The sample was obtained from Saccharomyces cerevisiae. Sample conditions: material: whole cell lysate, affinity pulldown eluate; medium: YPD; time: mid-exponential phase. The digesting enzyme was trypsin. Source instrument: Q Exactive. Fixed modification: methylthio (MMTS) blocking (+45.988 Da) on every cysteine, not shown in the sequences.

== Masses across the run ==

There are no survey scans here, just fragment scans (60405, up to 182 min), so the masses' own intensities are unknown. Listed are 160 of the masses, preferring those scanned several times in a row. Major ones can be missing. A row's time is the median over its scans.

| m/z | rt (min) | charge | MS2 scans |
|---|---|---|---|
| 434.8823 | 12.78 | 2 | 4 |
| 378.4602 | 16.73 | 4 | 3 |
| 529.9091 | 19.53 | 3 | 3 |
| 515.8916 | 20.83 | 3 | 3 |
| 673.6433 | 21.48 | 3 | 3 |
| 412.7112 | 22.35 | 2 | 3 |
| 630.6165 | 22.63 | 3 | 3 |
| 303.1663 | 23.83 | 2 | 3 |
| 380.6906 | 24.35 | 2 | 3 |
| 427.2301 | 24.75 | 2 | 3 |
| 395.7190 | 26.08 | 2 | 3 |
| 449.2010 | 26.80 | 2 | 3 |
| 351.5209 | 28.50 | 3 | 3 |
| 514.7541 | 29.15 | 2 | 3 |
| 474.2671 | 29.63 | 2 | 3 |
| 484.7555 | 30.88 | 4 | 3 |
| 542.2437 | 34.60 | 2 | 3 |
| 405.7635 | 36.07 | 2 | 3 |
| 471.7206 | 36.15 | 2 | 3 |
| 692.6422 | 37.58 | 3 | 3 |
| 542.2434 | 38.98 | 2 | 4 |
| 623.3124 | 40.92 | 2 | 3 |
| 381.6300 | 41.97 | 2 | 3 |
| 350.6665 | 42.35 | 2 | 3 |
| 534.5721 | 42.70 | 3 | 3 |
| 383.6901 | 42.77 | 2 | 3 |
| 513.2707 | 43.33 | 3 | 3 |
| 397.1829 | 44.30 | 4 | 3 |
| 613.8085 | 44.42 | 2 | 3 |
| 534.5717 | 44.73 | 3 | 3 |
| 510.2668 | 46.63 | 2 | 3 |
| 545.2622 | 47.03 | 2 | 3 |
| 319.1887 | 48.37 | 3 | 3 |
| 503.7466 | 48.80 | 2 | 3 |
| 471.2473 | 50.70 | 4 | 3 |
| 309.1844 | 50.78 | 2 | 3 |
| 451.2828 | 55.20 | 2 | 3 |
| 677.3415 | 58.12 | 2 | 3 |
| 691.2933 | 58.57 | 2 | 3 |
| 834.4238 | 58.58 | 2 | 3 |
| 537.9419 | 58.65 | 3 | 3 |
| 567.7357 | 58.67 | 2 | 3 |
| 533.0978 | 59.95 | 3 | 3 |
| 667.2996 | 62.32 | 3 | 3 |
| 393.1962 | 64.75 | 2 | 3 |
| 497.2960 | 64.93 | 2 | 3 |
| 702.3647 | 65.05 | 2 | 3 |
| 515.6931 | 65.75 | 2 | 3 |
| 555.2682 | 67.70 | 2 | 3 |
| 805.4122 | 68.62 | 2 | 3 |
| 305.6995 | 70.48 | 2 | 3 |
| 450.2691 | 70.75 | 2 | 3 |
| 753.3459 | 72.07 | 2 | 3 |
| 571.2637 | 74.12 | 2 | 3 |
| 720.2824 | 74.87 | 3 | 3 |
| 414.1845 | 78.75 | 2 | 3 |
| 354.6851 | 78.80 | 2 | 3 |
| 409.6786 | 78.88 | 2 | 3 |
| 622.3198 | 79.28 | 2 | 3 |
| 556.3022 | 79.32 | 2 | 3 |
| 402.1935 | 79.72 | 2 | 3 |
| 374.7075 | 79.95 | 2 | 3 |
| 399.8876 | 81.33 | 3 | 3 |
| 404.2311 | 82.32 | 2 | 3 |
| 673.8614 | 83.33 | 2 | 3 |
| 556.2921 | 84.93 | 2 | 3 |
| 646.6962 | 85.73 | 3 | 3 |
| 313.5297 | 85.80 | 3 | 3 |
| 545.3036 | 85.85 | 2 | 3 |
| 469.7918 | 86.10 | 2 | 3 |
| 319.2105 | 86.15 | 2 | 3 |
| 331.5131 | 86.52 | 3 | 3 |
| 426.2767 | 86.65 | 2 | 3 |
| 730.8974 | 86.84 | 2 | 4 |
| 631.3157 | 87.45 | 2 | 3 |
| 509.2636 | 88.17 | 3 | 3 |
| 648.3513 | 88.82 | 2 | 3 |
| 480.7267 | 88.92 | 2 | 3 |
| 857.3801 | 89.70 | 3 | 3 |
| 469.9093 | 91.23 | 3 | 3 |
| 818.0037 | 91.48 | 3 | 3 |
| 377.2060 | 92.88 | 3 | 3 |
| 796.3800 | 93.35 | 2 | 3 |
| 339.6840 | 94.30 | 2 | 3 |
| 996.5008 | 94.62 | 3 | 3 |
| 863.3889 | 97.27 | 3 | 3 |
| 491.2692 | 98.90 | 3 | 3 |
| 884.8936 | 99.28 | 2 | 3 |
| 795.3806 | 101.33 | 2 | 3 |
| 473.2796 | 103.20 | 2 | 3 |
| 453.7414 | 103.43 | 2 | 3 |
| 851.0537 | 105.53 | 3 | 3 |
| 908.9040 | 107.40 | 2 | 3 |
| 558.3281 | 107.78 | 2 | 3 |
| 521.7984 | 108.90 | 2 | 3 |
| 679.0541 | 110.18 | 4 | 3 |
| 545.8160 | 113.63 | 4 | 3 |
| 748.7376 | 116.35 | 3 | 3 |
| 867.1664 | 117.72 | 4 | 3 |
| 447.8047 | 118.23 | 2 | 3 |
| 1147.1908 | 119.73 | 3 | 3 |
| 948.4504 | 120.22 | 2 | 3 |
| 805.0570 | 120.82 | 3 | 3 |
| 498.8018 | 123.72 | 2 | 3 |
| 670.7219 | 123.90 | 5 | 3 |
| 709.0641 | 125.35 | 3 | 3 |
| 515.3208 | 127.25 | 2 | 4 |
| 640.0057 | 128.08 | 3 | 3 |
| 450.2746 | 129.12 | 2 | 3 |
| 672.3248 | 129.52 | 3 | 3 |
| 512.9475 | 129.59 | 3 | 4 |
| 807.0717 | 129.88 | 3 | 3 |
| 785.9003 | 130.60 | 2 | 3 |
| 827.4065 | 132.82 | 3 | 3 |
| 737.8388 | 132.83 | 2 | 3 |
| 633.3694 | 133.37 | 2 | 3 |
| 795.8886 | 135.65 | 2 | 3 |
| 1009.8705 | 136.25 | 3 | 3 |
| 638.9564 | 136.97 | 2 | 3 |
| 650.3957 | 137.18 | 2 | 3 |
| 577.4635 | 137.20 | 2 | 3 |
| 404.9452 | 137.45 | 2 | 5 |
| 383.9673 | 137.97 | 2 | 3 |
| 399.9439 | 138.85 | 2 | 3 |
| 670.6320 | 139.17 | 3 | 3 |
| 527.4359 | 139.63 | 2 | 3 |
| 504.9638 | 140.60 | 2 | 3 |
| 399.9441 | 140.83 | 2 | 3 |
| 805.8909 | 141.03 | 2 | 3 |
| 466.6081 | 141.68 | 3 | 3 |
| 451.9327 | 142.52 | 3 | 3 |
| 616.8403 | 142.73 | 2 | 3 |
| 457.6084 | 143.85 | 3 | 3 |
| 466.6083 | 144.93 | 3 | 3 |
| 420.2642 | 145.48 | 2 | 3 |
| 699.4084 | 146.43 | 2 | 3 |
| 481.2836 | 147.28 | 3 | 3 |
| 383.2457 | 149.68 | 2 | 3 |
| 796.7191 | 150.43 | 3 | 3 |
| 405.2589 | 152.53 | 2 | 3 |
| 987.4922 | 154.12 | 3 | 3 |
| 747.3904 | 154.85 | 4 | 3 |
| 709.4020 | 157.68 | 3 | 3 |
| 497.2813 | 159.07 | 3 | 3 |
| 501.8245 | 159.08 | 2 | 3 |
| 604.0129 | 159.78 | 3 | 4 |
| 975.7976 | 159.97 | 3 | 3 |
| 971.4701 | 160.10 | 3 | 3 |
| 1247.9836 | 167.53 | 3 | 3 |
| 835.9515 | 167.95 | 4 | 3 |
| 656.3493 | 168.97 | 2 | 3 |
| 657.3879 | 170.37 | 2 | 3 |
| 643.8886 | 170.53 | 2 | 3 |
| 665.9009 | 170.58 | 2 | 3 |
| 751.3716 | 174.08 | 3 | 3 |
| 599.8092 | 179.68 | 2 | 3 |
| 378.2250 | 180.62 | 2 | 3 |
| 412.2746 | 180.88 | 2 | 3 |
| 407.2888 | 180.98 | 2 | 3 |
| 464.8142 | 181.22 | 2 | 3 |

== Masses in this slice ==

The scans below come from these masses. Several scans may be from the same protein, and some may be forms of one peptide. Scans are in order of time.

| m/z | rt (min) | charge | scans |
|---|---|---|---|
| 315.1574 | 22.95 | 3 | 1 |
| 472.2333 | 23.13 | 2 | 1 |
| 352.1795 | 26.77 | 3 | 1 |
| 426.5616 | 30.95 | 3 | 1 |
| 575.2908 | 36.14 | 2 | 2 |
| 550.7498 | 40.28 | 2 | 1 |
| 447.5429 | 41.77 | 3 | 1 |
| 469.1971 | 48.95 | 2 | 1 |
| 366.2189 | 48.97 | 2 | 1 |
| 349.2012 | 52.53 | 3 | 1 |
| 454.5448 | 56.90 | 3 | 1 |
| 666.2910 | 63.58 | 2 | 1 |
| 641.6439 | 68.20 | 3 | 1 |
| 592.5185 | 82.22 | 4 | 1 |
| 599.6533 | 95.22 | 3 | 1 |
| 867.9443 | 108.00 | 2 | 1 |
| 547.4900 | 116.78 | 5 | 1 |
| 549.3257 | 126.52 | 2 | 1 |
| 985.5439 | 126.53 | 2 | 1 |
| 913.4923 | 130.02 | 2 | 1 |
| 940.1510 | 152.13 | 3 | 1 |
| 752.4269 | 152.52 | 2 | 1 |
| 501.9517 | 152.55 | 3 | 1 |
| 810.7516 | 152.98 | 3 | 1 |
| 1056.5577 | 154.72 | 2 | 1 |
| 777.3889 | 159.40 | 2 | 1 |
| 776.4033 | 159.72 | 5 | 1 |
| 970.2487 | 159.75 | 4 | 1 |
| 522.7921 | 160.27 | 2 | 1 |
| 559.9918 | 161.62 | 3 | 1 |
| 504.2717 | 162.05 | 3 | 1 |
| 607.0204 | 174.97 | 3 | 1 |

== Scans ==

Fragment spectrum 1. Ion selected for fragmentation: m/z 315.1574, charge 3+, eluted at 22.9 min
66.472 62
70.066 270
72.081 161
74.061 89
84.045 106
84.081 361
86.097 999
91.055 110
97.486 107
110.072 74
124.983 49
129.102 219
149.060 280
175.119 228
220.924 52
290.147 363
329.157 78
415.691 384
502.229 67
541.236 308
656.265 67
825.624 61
Putative IDs:
1) IGRDPDDR: 0.98
Protein: Protein HLJ1 (HLJ1, P48353)
Assigned peaks:
| m/z | ion |
|---|---|
| 86.097 | Imm-L/I |
| 415.691 | y7^2 |
| 290.147 | y2 |
| 70.066 | Imm-P |
| 175.119 | y1 |
| 329.157 | internal GRD |
| 502.229 | y4 |

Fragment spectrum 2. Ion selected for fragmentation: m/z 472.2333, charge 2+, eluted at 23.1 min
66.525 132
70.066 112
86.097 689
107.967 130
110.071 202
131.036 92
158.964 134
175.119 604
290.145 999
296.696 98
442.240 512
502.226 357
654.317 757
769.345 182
The same neutral mass as scan 1, at another charge and at about the same time. The peaks in common include scan 1's y1, y2 and y4.
Putative IDs:
1) IGRDPDDR: 0.90
Protein: Protein HLJ1 (HLJ1, P48353)
Assigned peaks:
| m/z | ion |
|---|---|
| 290.145 | y2 |
| 654.317 | b6 |
| 86.097 | Imm-L/I |
| 175.119 | y1 |
| 442.240 | b4 |
| 502.226 | y4 |
| 769.345 | b7 |
| 70.066 | Imm-P |

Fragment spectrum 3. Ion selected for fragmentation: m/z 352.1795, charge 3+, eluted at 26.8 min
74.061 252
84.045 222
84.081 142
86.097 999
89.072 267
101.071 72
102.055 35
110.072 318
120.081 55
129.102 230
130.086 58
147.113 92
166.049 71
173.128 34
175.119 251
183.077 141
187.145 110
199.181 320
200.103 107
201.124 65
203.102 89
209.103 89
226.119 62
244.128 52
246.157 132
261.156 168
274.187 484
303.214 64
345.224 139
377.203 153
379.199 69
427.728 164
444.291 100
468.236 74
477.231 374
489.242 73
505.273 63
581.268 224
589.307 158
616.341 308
Putative IDs:
1) TEAHGDVVAR: 0.99
Protein: RNA cytidine acetyltransferase (KRE33, P53914)
Assigned peaks:
| m/z | ion |
|---|---|
| 110.072 | Imm-H |
| 616.341 | y6 |
| 74.061 | a1 |
| 175.119 | y1 |
| 84.045 | Imm-E-H2O |
| 377.203 | y7^2 |
| 345.224 | y3 |
| 246.157 | y2 |
| 444.291 | y4 |
| 203.102 | a2 |
| 468.236 | y9-H2O^2 |
| 102.055 | Imm-E |

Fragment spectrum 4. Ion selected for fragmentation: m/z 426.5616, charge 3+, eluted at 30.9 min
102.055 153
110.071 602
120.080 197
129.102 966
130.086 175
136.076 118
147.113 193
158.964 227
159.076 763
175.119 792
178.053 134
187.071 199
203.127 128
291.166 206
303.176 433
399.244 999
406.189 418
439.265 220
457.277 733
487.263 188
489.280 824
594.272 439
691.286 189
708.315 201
Putative IDs:
1) KAVASINSTN[Deamidated]GSK: 0.98
Protein: Fatty aldehyde dehydrogenase HFD1 (HFD1, Q04458)
Assigned peaks:
| m/z | ion |
|---|---|
| 129.102 | y1-H2O |
| 457.277 | b5 |
| 594.272 | y6 |
| 406.189 | y4 |
| 439.265 | b5-H2O |
| 291.166 | y3 |
| 708.315 | y7 |
| 147.113 | y1 |
| 691.286 | y7-NH3 |
| 130.086 | y1-NH3 |

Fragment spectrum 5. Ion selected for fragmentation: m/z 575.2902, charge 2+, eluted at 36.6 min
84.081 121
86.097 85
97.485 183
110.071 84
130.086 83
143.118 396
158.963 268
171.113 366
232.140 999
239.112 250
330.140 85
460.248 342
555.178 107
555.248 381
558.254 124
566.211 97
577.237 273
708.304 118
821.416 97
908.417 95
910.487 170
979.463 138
Putative IDs:
1) AVASINSTN[Deamidated]GSK: 0.65
2) AVASIN[Deamidated]STNGSK: 0.20
The doubt is over which residue is modified.
Protein: Fatty aldehyde dehydrogenase HFD1 (HFD1, Q04458)
Assigned peaks (best match):
| m/z | ion |
|---|---|
| 143.118 | a2 |
| 171.113 | b2 |
| 577.237 | y6-NH3 |
| 979.463 | y10 |
| 84.081 | Imm-K-NH3 |
| 708.304 | y7 |
| 821.416 | y8 |
| 908.417 | y9 |
| 86.097 | Imm-L/I |
| 130.086 | y1-NH3 |

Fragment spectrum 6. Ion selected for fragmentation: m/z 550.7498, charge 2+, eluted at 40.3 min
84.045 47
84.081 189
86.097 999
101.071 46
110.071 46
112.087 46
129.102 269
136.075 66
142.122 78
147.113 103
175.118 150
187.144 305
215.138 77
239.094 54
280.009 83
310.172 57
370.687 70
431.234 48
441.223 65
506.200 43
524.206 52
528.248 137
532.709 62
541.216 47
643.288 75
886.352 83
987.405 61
Putative IDs:
1) ITNEN[Deamidated]SMYK: 0.55
2) ITN[Deamidated]ENSMYK: 0.45
The doubt is over which residue is modified.
Protein: Clathrin heavy chain (CHC1, P22137)
Assigned peaks (best match):
| m/z | ion |
|---|---|
| 86.097 | Imm-L/I |
| 187.144 | a2 |
| 129.102 | y1-H2O |
| 84.081 | Imm-K-NH3 |
| 528.248 | y4 |
| 147.113 | y1 |
| 886.352 | y7 |
| 215.138 | b2 |
| 643.288 | y5 |
| 136.075 | Imm-Y |
| 441.223 | y3 |
| 987.405 | y8 |
| 310.172 | y2 |
| 84.045 | Imm-E-H2O |

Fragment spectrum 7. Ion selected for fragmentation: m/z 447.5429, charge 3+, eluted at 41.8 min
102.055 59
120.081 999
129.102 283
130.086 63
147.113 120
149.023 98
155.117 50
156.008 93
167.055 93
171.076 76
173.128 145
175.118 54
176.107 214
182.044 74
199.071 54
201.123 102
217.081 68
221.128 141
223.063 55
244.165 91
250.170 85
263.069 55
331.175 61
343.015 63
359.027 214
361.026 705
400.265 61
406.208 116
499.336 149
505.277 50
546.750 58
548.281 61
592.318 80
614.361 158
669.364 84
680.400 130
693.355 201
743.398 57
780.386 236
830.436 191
Putative IDs:
1) FTDM[Oxidation]SEDVRPK: 0.99
Protein: RNA cytidine acetyltransferase (KRE33, P53914)
Assigned peaks:
| m/z | ion |
|---|---|
| 120.081 | Imm-F |
| 129.102 | y1-H2O |
| 830.436 | y7 |
| 614.361 | y5 |
| 499.336 | y4 |
| 221.128 | a2 |
| 147.113 | y1 |
| 244.165 | y2 |
| 250.170 | y4^2 |
| 130.086 | y1-NH3 |
| 400.265 | y3 |
| 102.055 | Imm-E |
| 546.750 | y9^2 |
| 743.398 | y6 |

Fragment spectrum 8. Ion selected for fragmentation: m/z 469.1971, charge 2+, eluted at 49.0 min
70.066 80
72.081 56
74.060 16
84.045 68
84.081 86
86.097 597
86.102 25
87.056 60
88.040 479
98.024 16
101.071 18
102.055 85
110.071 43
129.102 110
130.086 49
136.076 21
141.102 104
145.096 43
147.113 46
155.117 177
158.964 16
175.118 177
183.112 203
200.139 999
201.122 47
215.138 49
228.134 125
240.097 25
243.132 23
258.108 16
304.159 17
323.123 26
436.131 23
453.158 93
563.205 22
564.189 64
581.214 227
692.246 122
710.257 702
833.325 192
Putative IDs:
1) NIEQCER: 0.99
Protein: ER-derived vesicles protein ERV46 (ERV46, P39727)
Assigned peaks:
| m/z | ion |
|---|---|
| 200.139 | a2 |
| 710.257 | y5 |
| 86.097 | Imm-L/I |
| 581.214 | y4 |
| 175.118 | y1 |
| 228.134 | b2 |
| 692.246 | y5-H2O |
| 453.158 | y3 |
| 102.055 | Imm-E |
| 84.045 | Imm-E-H2O |
| 564.189 | y4-NH3 |
| 87.056 | a1 |
| 215.138 | internal IE-CO |
| 240.097 | internal EQ-H2O |
| 243.132 | internal IE |
| 436.131 | y3-NH3 |
| 563.205 | y4-H2O |
| 101.071 | Imm-Q |
| 304.159 | y2 |
| 258.108 | internal EQ |

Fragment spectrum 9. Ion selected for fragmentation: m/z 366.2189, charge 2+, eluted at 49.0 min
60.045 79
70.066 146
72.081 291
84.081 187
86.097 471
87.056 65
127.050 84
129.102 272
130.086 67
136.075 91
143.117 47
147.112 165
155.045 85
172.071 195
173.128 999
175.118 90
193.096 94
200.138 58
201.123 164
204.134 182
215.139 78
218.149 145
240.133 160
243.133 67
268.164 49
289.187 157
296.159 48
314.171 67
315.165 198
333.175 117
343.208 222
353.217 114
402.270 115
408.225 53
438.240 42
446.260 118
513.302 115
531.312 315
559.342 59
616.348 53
Putative IDs:
1) SLEIAAK: 0.99
Protein: RNA cytidine acetyltransferase (KRE33, P53914)
Assigned peaks:
| m/z | ion |
|---|---|
| 173.128 | a2 |
| 86.097 | Imm-L/I |
| 531.312 | y5 |
| 129.102 | y1-H2O |
| 84.081 | Imm-K-NH3 |
| 147.112 | y1 |
| 201.123 | b2 |
| 289.187 | y3 |
| 218.149 | y2 |
| 513.302 | y5-H2O |
| 402.270 | y4 |
| 60.045 | a1 |
| 215.139 | internal LE-CO |
| 314.171 | internal EIA |
| 243.133 | internal LE |
| 130.086 | y1-NH3 |
| 200.138 | y2-H2O |
| 296.159 | internal EIA-H2O |

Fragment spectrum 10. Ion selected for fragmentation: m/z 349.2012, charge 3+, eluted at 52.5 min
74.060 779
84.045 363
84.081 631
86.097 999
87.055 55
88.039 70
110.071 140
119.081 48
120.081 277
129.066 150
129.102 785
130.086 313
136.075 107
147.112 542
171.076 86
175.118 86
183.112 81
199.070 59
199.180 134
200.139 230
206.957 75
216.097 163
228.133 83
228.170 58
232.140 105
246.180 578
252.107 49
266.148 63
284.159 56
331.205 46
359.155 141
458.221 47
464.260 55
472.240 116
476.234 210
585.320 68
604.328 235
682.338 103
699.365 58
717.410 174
Putative IDs:
1) TNLLKDDVK: 0.99
Protein: RNA cytidine acetyltransferase (KRE33, P53914)
Assigned peaks:
| m/z | ion |
|---|---|
| 86.097 | Imm-L/I |
| 129.102 | y1-H2O |
| 74.060 | y1^2 |
| 84.081 | Imm-K-NH3 |
| 246.180 | y2 |
| 147.112 | y1 |
| 130.086 | y1-NH3 |
| 604.328 | y5 |
| 200.139 | internal NL-CO |
| 476.234 | y4 |
| 717.410 | y6 |
| 216.097 | b2 |
| 359.155 | internal KDD |
| 472.240 | internal LKDD |
| 228.133 | internal NL |
| 88.039 | Imm-D |
| 199.070 | b2-NH3 |
| 228.170 | y2-H2O |
| 464.260 | y8-NH3^2 |
| 87.055 | Imm-N |
| 458.221 | y4-H2O |

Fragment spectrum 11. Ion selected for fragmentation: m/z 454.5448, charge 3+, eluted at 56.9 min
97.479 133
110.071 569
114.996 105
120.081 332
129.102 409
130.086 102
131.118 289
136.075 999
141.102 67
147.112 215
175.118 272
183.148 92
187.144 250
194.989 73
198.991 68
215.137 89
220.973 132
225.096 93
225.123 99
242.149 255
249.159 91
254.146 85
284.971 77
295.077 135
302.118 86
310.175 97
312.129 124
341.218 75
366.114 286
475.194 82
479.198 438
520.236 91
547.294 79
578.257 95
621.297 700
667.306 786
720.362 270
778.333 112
Putative IDs:
1) M[Oxidation]M[Oxidation]ALYVSSHYK: 0.99
Protein: RNA cytidine acetyltransferase (KRE33, P53914)
Assigned peaks:
| m/z | ion |
|---|---|
| 136.075 | Imm-Y |
| 621.297 | y5 |
| 110.071 | Imm-H |
| 479.198 | b4 |
| 129.102 | y1-H2O |
| 366.114 | b3 |
| 720.362 | y6 |
| 147.112 | y1 |
| 295.077 | b2 |
| 312.129 | internal SSH |
| 130.086 | y1-NH3 |
| 310.175 | y2 |
| 225.096 | internal SH |
| 302.118 | b3-CH4SO |
| 475.194 | internal SSHY |

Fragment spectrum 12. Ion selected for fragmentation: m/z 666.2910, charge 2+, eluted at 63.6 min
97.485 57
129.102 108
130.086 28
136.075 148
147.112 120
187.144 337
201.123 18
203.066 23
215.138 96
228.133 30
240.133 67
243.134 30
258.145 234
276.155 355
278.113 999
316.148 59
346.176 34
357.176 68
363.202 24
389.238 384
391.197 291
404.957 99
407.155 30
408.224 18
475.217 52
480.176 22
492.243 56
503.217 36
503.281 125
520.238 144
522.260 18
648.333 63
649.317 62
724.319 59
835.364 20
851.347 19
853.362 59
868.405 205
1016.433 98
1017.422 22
Putative IDs:
1) SDIYESDNNFK: 0.99
Protein: Protein CFT1 (CFT1, Q06632)
Assigned peaks:
| m/z | ion |
|---|---|
| 391.197 | y3-NH3 |
| 136.075 | Imm-Y |
| 147.112 | y1 |
| 129.102 | y1-H2O |
| 1016.433 | y8 |
| 724.319 | y6 |
| 853.362 | y7 |
| 316.148 | b3 |
| 130.086 | y1-NH3 |
| 203.066 | b2 |
| 835.364 | y7-H2O |
| 408.224 | y3 |
| 522.260 | y4 |

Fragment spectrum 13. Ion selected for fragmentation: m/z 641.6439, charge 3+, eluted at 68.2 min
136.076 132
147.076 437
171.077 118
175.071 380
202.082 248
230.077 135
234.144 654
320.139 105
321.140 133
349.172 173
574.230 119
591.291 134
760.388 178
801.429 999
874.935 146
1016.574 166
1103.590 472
Putative IDs:
1) SSNDTSDISSKPLLEDSK: 0.90
Protein: Transcription factor tau 131 kDa subunit (TFC4, P33339)
Assigned peaks:
| m/z | ion |
|---|---|
| 801.429 | y7 |
| 234.144 | y2 |
| 1103.590 | y10 |
| 147.076 | a2 |
| 175.071 | b2 |
| 202.082 | internal SN |
| 760.388 | y14^2 |
| 349.172 | y3 |
| 1016.574 | y9 |
| 874.935 | y16^2 |
| 230.077 | internal ND |
| 591.291 | y5 |

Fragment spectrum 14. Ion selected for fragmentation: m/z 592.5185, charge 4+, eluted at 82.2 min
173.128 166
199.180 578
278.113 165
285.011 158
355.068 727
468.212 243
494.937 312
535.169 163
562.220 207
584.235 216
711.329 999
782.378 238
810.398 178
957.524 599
Putative IDs:
1) SDKHLEPHTCYQAVYENASK with an M+1 precursor: 0.60
Protein: Phosphatidylserine decarboxylase proenzyme 1, mitochondrial (PSD1, P39006), if the peptide is right
Assigned peaks:
| m/z | ion |
|---|---|
| 711.329 | y6 |
| 468.212 | b4 |
| 810.398 | y7 |

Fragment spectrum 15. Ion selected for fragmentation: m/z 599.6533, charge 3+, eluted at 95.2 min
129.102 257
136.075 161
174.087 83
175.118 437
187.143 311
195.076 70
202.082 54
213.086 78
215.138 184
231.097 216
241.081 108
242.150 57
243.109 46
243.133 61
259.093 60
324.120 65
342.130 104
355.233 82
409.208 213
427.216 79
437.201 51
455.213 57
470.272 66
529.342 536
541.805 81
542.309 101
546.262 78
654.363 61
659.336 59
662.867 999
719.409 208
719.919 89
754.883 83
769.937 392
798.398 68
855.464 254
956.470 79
Putative IDs:
1) EETIELARPVLQQDR: 0.99
Protein: Clathrin heavy chain (CHC1, P22137)
Assigned peaks:
| m/z | ion |
|---|---|
| 662.867 | y11^2 |
| 175.118 | y1 |
| 769.937 | y13^2 |
| 187.143 | internal TI-CO |
| 855.464 | y7 |
| 231.097 | a2 |
| 719.409 | y12^2 |
| 215.138 | internal TI |
| 241.081 | b2-H2O |
| 342.130 | b3-H2O |
| 542.309 | y9^2 isotope |
| 541.805 | y9^2 |
| 546.262 | y4 |
| 470.272 | internal ELAR |
| 243.133 | internal IE |
| 259.093 | b2 |
| 242.150 | internal LQ |
| 455.213 | b4-H2O |

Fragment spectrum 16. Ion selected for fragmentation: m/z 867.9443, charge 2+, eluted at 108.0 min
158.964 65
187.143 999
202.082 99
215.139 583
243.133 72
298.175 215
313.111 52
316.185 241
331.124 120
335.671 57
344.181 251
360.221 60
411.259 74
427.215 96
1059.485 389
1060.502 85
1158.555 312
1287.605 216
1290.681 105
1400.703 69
Putative IDs: no confident match

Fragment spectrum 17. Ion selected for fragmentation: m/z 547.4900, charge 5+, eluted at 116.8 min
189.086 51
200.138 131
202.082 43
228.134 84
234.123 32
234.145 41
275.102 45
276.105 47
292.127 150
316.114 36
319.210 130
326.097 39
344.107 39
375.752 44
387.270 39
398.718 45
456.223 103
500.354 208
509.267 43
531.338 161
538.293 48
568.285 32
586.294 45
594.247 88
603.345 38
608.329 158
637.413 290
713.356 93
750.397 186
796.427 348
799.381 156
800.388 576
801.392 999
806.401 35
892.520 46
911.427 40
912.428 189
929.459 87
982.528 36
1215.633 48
Putative IDs:
1) TSNLNFNHIINHLSFGKPIQSHSK: 0.60
Protein: ER-derived vesicles protein ERV46 (ERV46, P39727), if the peptide is right
Assigned peaks:
| m/z | ion |
|---|---|
| 796.427 | y7 |
| 608.329 | y11^2 |
| 189.086 | b2 |
| 1215.633 | y11 |
| 586.294 | y5 |
| 398.718 | y7^2 |
| 234.145 | y2 |
| 568.285 | y5-H2O |

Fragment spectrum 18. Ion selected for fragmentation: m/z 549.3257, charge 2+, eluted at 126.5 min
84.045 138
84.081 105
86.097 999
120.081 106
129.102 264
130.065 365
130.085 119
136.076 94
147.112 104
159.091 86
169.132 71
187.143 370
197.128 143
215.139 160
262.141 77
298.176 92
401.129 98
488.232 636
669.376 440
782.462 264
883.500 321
Putative IDs: no reliable match

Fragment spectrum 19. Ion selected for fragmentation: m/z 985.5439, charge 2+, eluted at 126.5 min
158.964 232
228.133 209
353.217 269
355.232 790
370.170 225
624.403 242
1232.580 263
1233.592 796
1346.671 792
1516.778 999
Putative IDs:
1) ILQVGIINSETGEIEQVK: 0.60
Protein: Phosphatidylserine decarboxylase proenzyme 1, mitochondrial (PSD1, P39006), if the peptide is right
Assigned peaks:
| m/z | ion |
|---|---|
| 1516.778 | y14 |
| 1233.592 | y11 |
| 1346.671 | y12 |
| 355.232 | b3 |
| 624.403 | b6 |
| 228.133 | internal QV |

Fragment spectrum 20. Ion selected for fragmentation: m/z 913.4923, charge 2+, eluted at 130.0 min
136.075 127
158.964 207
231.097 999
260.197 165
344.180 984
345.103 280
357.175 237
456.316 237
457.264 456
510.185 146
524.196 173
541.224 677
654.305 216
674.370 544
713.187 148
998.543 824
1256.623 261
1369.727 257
Putative IDs:
1) TEILIEEPLNPTTDIK: 0.90
Protein: ADIPOR-like receptor IZH3 (IZH3, Q07959)
Assigned peaks:
| m/z | ion |
|---|---|
| 231.097 | b2 |
| 344.180 | b3 |
| 998.543 | y9 |
| 674.370 | y6 |
| 457.264 | b4 |
| 1256.623 | y11 |
| 1369.727 | y12 |
| 260.197 | y2 |

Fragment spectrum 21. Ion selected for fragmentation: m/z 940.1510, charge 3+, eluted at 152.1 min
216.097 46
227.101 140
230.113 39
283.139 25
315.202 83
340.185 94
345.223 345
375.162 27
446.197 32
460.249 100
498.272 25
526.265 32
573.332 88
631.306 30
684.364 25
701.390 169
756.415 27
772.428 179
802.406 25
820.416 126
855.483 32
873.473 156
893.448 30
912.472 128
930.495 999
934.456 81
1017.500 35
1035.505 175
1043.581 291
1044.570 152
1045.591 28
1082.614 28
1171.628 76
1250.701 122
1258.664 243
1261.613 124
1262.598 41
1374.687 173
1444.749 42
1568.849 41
Putative IDs:
1) AASYADKINTPELWSQIGTAQLDGLR: 0.99
Protein: Clathrin heavy chain (CHC1, P22137)
Assigned peaks:
| m/z | ion |
|---|---|
| 930.495 | y9 |
| 345.223 | y3 |
| 1043.581 | y10 |
| 1258.664 | y12 |
| 772.428 | y7 |
| 1035.505 | b10 |
| 1374.687 | b13 |
| 701.390 | y6 |
| 873.473 | y8 |
| 227.101 | internal PE |
| 820.416 | b8 |
| 460.249 | y4 |
| 340.185 | internal PEL |
| 573.332 | y5 |
| 934.456 | b9 |
| 1171.628 | y11 |
| 216.097 | internal NT |
| 1444.749 | y13 |
| 230.113 | b3 |
| 1017.500 | b10-H2O |
| 446.197 | b5-H2O |
| 526.265 | internal PELW |
| 631.306 | b12^2 |
| 375.162 | b4-H2O |
| 684.364 | y6-NH3 |
| 802.406 | b8-H2O |

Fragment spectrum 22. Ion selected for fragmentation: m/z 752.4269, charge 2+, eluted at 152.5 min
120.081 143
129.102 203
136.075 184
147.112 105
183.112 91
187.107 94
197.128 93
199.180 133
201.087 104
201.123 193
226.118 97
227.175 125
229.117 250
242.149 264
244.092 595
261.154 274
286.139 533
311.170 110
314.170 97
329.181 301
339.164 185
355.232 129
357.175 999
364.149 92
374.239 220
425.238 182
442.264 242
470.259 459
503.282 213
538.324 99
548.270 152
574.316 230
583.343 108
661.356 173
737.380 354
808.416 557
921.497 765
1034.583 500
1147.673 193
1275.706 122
Putative IDs:
1) IDGALILAYAELNK: 0.99
Protein: Clathrin heavy chain (CHC1, P22137)
Assigned peaks:
| m/z | ion |
|---|---|
| 357.175 | b4 |
| 921.497 | y8 |
| 244.092 | internal DGA |
| 808.416 | y7 |
| 286.139 | b3 |
| 1034.583 | y9 |
| 470.259 | b5 |
| 737.380 | y6 |
| 329.181 | a4 |
| 261.154 | y2 |
| 242.149 | internal GAL |
| 229.117 | b2 |
| 442.264 | a5 |
| 574.316 | y5 |
| 374.239 | y3 |
| 503.282 | y4 |
| 129.102 | y1-H2O |
| 1147.673 | y10 |
| 201.123 | a2 |
| 339.164 | b4-H2O |
| 136.075 | Imm-Y |
| 199.180 | internal LI-CO |
| 355.232 | internal GALI |
| 227.175 | internal LI |
| 583.343 | b6 |
| 147.112 | y1 |
| 201.087 | internal AE |
| 314.170 | internal AEL |
| 364.149 | internal YAE |

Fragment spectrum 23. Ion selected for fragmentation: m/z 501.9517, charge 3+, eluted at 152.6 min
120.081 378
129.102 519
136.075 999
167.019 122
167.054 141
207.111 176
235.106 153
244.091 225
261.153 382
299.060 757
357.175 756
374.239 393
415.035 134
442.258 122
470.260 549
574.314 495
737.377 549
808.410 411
Same neutral mass as scan 22, at another charge and at about the same time. Shared peaks include scan 22's b4, b5, y2, y3, y5, y6 and y7.
Putative IDs:
1) IDGALILAYAELNK: 0.99
Protein: Clathrin heavy chain (CHC1, P22137)
Assigned peaks:
| m/z | ion |
|---|---|
| 136.075 | Imm-Y |
| 357.175 | b4 |
| 470.260 | b5 |
| 737.377 | y6 |
| 129.102 | y1-H2O |
| 574.314 | y5 |
| 808.410 | y7 |
| 374.239 | y3 |
| 261.153 | y2 |
| 244.091 | internal DGA |
| 207.111 | internal AY-CO |
| 235.106 | internal AY |

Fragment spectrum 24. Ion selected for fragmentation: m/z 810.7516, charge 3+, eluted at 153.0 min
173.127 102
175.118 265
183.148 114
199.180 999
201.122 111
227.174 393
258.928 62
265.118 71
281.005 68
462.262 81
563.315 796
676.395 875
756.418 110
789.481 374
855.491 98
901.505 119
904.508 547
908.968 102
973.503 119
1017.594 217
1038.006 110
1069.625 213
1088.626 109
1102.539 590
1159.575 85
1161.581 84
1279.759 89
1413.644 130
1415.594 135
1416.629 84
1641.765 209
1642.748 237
Putative IDs:
1) LIEEENVDRDEALDILTSSLR: 0.99
Protein: Topoisomerase 1-associated factor 1 (TOF1, P53840)
Assigned peaks:
| m/z | ion |
|---|---|
| 199.180 | a2 |
| 676.395 | y6 |
| 563.315 | y5 |
| 1102.539 | y19^2 |
| 904.508 | y8 |
| 227.174 | b2 |
| 789.481 | y7 |
| 175.118 | y1 |
| 1017.594 | y9 |
| 1641.765 | b14 |
| 1413.644 | b12 |
| 973.503 | y17^2 |
| 201.122 | internal SL |
| 1038.006 | y18^2 |
| 1088.626 | y10 |
| 173.127 | internal SL-CO |
| 908.968 | y16^2 |
| 462.262 | y4 |

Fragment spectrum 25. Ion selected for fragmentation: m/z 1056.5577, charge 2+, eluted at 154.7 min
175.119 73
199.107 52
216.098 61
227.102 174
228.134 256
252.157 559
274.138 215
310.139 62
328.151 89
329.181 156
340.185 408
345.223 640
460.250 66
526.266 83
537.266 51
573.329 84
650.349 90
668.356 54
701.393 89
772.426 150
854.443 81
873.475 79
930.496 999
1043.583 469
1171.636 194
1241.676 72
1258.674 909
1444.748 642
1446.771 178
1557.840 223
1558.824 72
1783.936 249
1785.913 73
Compared with scan 21, this peptide measures about 706.33 Da lighter. The peaks in common include scan 21's y6, y7, y8, y9, y10, y11, y12 and y13. Shifted by that mass: that scan's b10 to 329.181 (b3 here), b13 to 668.356 (b6 here).
Putative IDs:
1) INTPELWSQIGTAQLDGLR: 0.99
Protein: Clathrin heavy chain (CHC1, P22137)
Assigned peaks:
| m/z | ion |
|---|---|
| 930.496 | y9 |
| 1258.674 | y12 |
| 1444.748 | y13 |
| 345.223 | y3 |
| 1043.583 | y10 |
| 340.185 | internal PEL |
| 228.134 | b2 |
| 1783.936 | y16 |
| 1557.840 | y14 |
| 1171.636 | y11 |
| 227.102 | internal PE |
| 329.181 | b3 |
| 772.426 | y7 |
| 650.349 | b6-H2O |
| 328.151 | internal TPE |
| 701.393 | y6 |
| 573.329 | y5 |
| 526.266 | internal PELW |
| 854.443 | b7 |
| 873.475 | y8 |
| 175.119 | y1 |
| 460.250 | y4 |
| 310.139 | internal TPE-H2O |
| 216.098 | internal NT |
| 668.356 | b6 |
| 199.107 | internal TP |
| 537.266 | b5-H2O |

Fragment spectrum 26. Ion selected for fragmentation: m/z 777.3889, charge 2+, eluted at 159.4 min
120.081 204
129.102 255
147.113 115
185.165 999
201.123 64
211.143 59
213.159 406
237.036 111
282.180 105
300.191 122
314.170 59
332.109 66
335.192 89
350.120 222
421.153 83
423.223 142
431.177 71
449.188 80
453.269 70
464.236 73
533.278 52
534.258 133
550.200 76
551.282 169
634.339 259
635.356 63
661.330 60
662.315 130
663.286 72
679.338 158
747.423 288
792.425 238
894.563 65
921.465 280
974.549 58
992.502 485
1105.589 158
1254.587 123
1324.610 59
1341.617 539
Putative IDs:
1) VISCLAELQQFEK: 0.99
Protein: Clathrin heavy chain (CHC1, P22137)
Assigned peaks:
| m/z | ion |
|---|---|
| 185.165 | a2 |
| 1341.617 | y11 |
| 992.502 | y8 |
| 213.159 | b2 |
| 921.465 | y7 |
| 129.102 | y1-H2O |
| 792.425 | y6 |
| 350.120 | internal ISC |
| 120.081 | Imm-F |
| 551.282 | y4 |
| 679.338 | y5 |
| 1105.589 | y9 |
| 423.223 | y3 |
| 534.258 | y4-NH3 |
| 662.315 | y5-NH3 |
| 1254.587 | y10 |
| 300.191 | b3 |
| 147.113 | y1 |
| 237.036 | internal SC |
| 282.180 | b3-H2O |
| 449.188 | b4 |
| 431.177 | b4-H2O |
| 332.109 | internal ISC-H2O |
| 201.123 | internal IS |
| 661.330 | y5-H2O |
| 314.170 | internal LAE |

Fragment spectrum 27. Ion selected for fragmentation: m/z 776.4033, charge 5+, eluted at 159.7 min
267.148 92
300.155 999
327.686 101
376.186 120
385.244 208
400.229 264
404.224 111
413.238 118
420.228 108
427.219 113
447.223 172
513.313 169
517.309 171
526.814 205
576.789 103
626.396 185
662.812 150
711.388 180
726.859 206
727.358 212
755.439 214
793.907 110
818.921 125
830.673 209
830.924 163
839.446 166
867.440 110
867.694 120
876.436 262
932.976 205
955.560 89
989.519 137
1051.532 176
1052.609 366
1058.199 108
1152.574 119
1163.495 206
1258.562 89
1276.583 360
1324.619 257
Putative IDs:
1) IADLFFSQNHIQQGTSLLLDALKGDTPDQGHLQTR: 0.90
Protein: Clathrin heavy chain (CHC1, P22137)
Assigned peaks:
| m/z | ion |
|---|---|
| 300.155 | b3 |
| 876.436 | y16^2 |
| 1324.619 | y12 |
| 727.358 | y13^2 isotope |
| 385.244 | a4 |
| 726.859 | y13^2 |
| 932.976 | y17^2 |
| 711.388 | y6 |
| 1051.532 | y9 |
| 447.223 | internal ADLF |
| 517.309 | y4 |
| 839.446 | y7 |
| 662.812 | y12^2 |
| 989.519 | y18^2 |
| 818.921 | y15^2 |
| 376.186 | internal DLF |
| 1152.574 | y10 |
| 413.238 | b4 |
| 404.224 | y3 |
| 420.228 | y7^2 |
| 576.789 | y10^2 |
| 327.686 | y5^2 |

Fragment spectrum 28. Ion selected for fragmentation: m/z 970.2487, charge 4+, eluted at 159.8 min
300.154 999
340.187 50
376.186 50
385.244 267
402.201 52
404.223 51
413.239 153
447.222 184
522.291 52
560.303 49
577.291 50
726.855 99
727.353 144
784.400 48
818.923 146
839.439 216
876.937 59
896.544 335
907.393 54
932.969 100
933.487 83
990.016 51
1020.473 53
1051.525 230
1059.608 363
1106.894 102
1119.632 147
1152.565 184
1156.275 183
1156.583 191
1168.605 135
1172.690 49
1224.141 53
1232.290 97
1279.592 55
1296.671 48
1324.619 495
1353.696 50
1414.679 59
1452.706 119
Same neutral mass as scan 27, at another charge and at about the same time. Recurring here: scan 27's y3, y7, y9, y10, y12, y13^2, y15^2 and y17^2.
Putative IDs:
1) IADLFFSQNHIQQGTSLLLDALKGDTPDQGHLQTR: 0.90
Protein: Clathrin heavy chain (CHC1, P22137)
Assigned peaks:
| m/z | ion |
|---|---|
| 300.154 | b3 |
| 1324.619 | y12 |
| 385.244 | a4 |
| 1051.525 | y9 |
| 839.439 | y7 |
| 1152.565 | y10 |
| 447.222 | internal ADLF |
| 413.239 | b4 |
| 818.923 | y15^2 |
| 727.353 | y13^2 isotope |
| 1168.605 | y22^2 |
| 1452.706 | y13 |
| 1106.894 | y30^3 |
| 932.969 | y17^2 |
| 726.855 | y13^2 |
| 1414.679 | b12 |
| 1224.141 | y23-NH3^2 |
| 404.223 | y3 |
| 376.186 | internal DLF |
| 560.303 | b5 |
| 1296.671 | y24^2 |

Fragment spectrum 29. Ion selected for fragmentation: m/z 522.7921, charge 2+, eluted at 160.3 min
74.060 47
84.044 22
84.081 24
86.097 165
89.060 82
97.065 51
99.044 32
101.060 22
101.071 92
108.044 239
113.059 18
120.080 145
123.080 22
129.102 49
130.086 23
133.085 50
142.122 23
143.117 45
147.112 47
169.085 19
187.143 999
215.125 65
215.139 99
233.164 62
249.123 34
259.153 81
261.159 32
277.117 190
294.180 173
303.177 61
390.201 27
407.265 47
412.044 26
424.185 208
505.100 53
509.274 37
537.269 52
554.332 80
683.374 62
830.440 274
Putative IDs:
1) TLFEFIFK: 0.99
Protein: RNA cytidine acetyltransferase (KRE33, P53914)
Assigned peaks:
| m/z | ion |
|---|---|
| 187.143 | a2 |
| 830.440 | y6 |
| 424.185 | internal FEF |
| 277.117 | internal FE |
| 294.180 | y2 |
| 86.097 | Imm-L/I |
| 120.080 | Imm-F |
| 215.139 | b2 |
| 554.332 | y4 |
| 233.164 | internal LF-CO |
| 683.374 | y5 |
| 537.269 | internal LFEF |
| 129.102 | y1-H2O |
| 74.060 | a1 |
| 147.112 | y1 |
| 407.265 | y3 |
| 249.123 | internal FE-CO |
| 261.159 | internal LF |
| 390.201 | internal LFE |
| 84.081 | Imm-K-NH3 |
| 130.086 | y1-NH3 |
| 84.044 | Imm-E-H2O |

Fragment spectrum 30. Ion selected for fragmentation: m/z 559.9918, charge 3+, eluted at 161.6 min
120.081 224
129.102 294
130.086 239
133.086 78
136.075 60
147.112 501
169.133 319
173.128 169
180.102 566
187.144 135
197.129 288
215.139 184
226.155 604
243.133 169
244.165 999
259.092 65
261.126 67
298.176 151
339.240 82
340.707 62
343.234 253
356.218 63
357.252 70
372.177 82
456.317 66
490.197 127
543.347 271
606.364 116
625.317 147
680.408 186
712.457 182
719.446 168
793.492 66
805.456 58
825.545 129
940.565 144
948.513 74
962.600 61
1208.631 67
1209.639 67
Putative IDs:
1) LM[Oxidation]NDILHLIEILPK: 0.99
Protein: Fatty aldehyde dehydrogenase HFD1 (HFD1, Q04458)
Assigned peaks:
| m/z | ion |
|---|---|
| 244.165 | y2 |
| 226.155 | y2-H2O |
| 147.112 | y1 |
| 129.102 | y1-H2O |
| 197.129 | b2-CH4SO |
| 130.086 | y1-NH3 |
| 712.457 | y6 |
| 825.545 | y7 |
| 490.197 | b4 |
| 339.240 | y3-H2O |
| 357.252 | y3 |
| 1209.639 | b10 isotope |
| 1208.631 | b10 |
| 261.126 | b2 |
| 356.218 | internal LIE |
| 962.600 | y8 |

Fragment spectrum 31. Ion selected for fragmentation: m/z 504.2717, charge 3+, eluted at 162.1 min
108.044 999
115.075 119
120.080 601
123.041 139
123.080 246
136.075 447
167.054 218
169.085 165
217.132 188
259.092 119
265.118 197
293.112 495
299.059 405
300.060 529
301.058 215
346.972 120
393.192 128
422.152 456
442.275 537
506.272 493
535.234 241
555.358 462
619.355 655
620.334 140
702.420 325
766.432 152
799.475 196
Putative IDs:
1) YEELIPFLLM[Oxidation]AR: 0.99
Protein: Clathrin heavy chain (CHC1, P22137)
Assigned peaks:
| m/z | ion |
|---|---|
| 619.355 | y5 |
| 120.080 | Imm-F |
| 442.275 | y4-CH4SO |
| 293.112 | b2 |
| 506.272 | y4 |
| 555.358 | y5-CH4SO |
| 422.152 | b3 |
| 136.075 | Imm-Y |
| 702.420 | y6-CH4SO |
| 535.234 | b4 |
| 265.118 | a2 |
| 799.475 | y7-CH4SO |
| 766.432 | y6 |
| 393.192 | y3 |
| 259.092 | internal EE |

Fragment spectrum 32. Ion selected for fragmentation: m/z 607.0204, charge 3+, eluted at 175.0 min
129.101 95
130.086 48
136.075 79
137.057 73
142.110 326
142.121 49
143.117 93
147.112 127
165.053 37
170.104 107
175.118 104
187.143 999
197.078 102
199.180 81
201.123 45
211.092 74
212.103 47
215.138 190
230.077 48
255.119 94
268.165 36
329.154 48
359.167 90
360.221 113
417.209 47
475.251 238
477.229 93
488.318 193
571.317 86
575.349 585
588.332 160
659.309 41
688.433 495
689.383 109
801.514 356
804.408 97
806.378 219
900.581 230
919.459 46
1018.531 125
Putative IDs:
1) VGYQPNFLVLISSLIR: 0.99
Protein: Clathrin heavy chain (CHC1, P22137)
Assigned peaks:
| m/z | ion |
|---|---|
| 575.349 | y5 |
| 688.433 | y6 |
| 801.514 | y7 |
| 900.581 | y8 |
| 806.378 | b7 |
| 488.318 | y4 |
| 1018.531 | b9 |
| 175.118 | y1 |
| 129.101 | a2 |
| 359.167 | internal PNF |
| 571.317 | internal PNFLV |
| 136.075 | Imm-Y |
| 212.103 | internal PN |
| 919.459 | b8 |
| 201.123 | internal IS |
| 659.309 | b6 |

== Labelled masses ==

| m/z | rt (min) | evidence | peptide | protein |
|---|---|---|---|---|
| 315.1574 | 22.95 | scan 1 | IGRDPDDR | HLJ1 |
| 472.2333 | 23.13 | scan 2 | IGRDPDDR | HLJ1 |
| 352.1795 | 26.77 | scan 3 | TEAHGDVVAR | KRE33 |
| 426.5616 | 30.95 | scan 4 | KAVASINSTN[Deamidated]GSK | HFD1 |
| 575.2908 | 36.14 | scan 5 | AVASINSTN[Deamidated]GSK (site uncertain) | HFD1 |
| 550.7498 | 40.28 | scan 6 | ITNEN[Deamidated]SMYK (site uncertain) | CHC1 |
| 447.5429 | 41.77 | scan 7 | FTDM[Oxidation]SEDVRPK | KRE33 |
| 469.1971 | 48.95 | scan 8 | NIEQCER | ERV46 |
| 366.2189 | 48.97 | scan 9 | SLEIAAK | KRE33 |
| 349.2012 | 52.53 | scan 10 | TNLLKDDVK | KRE33 |
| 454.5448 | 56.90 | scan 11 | M[Oxidation]M[Oxidation]ALYVSSHYK | KRE33 |
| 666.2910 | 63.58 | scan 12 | SDIYESDNNFK | CFT1 |
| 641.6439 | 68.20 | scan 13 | SSNDTSDISSKPLLEDSK | TFC4 |
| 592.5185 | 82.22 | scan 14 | SDKHLEPHTCYQAVYENASK with an M+1 precursor (uncertain) | PSD1, if the peptide is right |
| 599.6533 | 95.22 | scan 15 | EETIELARPVLQQDR | CHC1 |
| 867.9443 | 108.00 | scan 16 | unknown | - |
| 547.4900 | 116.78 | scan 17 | TSNLNFNHIINHLSFGKPIQSHSK (uncertain) | ERV46, if the peptide is right |
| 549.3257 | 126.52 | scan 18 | unknown | - |
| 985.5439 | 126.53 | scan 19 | ILQVGIINSETGEIEQVK (uncertain) | PSD1, if the peptide is right |
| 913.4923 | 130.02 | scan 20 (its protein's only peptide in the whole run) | TEILIEEPLNPTTDIK | IZH3 (rests on one peptide) |
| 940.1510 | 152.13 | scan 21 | AASYADKINTPELWSQIGTAQLDGLR | CHC1 |
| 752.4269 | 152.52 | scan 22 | IDGALILAYAELNK | CHC1 |
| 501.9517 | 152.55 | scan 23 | IDGALILAYAELNK | CHC1 |
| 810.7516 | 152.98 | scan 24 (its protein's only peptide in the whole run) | LIEEENVDRDEALDILTSSLR | TOF1 (rests on one peptide) |
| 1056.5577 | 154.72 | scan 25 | INTPELWSQIGTAQLDGLR | CHC1 |
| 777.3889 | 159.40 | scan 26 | VISCLAELQQFEK | CHC1 |
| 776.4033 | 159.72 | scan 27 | IADLFFSQNHIQQGTSLLLDALKGDTPDQGHLQTR | CHC1 |
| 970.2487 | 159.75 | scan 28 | IADLFFSQNHIQQGTSLLLDALKGDTPDQGHLQTR | CHC1 |
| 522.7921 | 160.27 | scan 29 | TLFEFIFK | KRE33 |
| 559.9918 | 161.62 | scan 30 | LM[Oxidation]NDILHLIEILPK | HFD1 |
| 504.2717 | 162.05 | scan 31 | YEELIPFLLM[Oxidation]AR | CHC1 |
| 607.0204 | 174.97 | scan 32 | VGYQPNFLVLISSLIR | CHC1 |

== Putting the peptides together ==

- Scans 3, 7, 9, 10, 11 and 29: 6 peptides of RNA cytidine acetyltransferase (KRE33, P53914). These scans cover residues 174-183, 320-327, 537-547, 665-675, 690-698 and 1010-1016 of its 1056 residues.
- Scans 4, 5 and 30: 3 peptides of Fatty aldehyde dehydrogenase HFD1 (HFD1, Q04458). These scans cover residues 90-103 and 321-333 of its 532 residues.
- Scans 6, 15, 21, 22, 23, 25, 26, 27, 28, 31 and 32: 9 peptides of Clathrin heavy chain (CHC1, P22137). These scans cover residues 434-448, 492-504, 512-527, 555-589, 939-947, 1101-1126, 1156-1167 and 1175-1188 of its 1653 residues.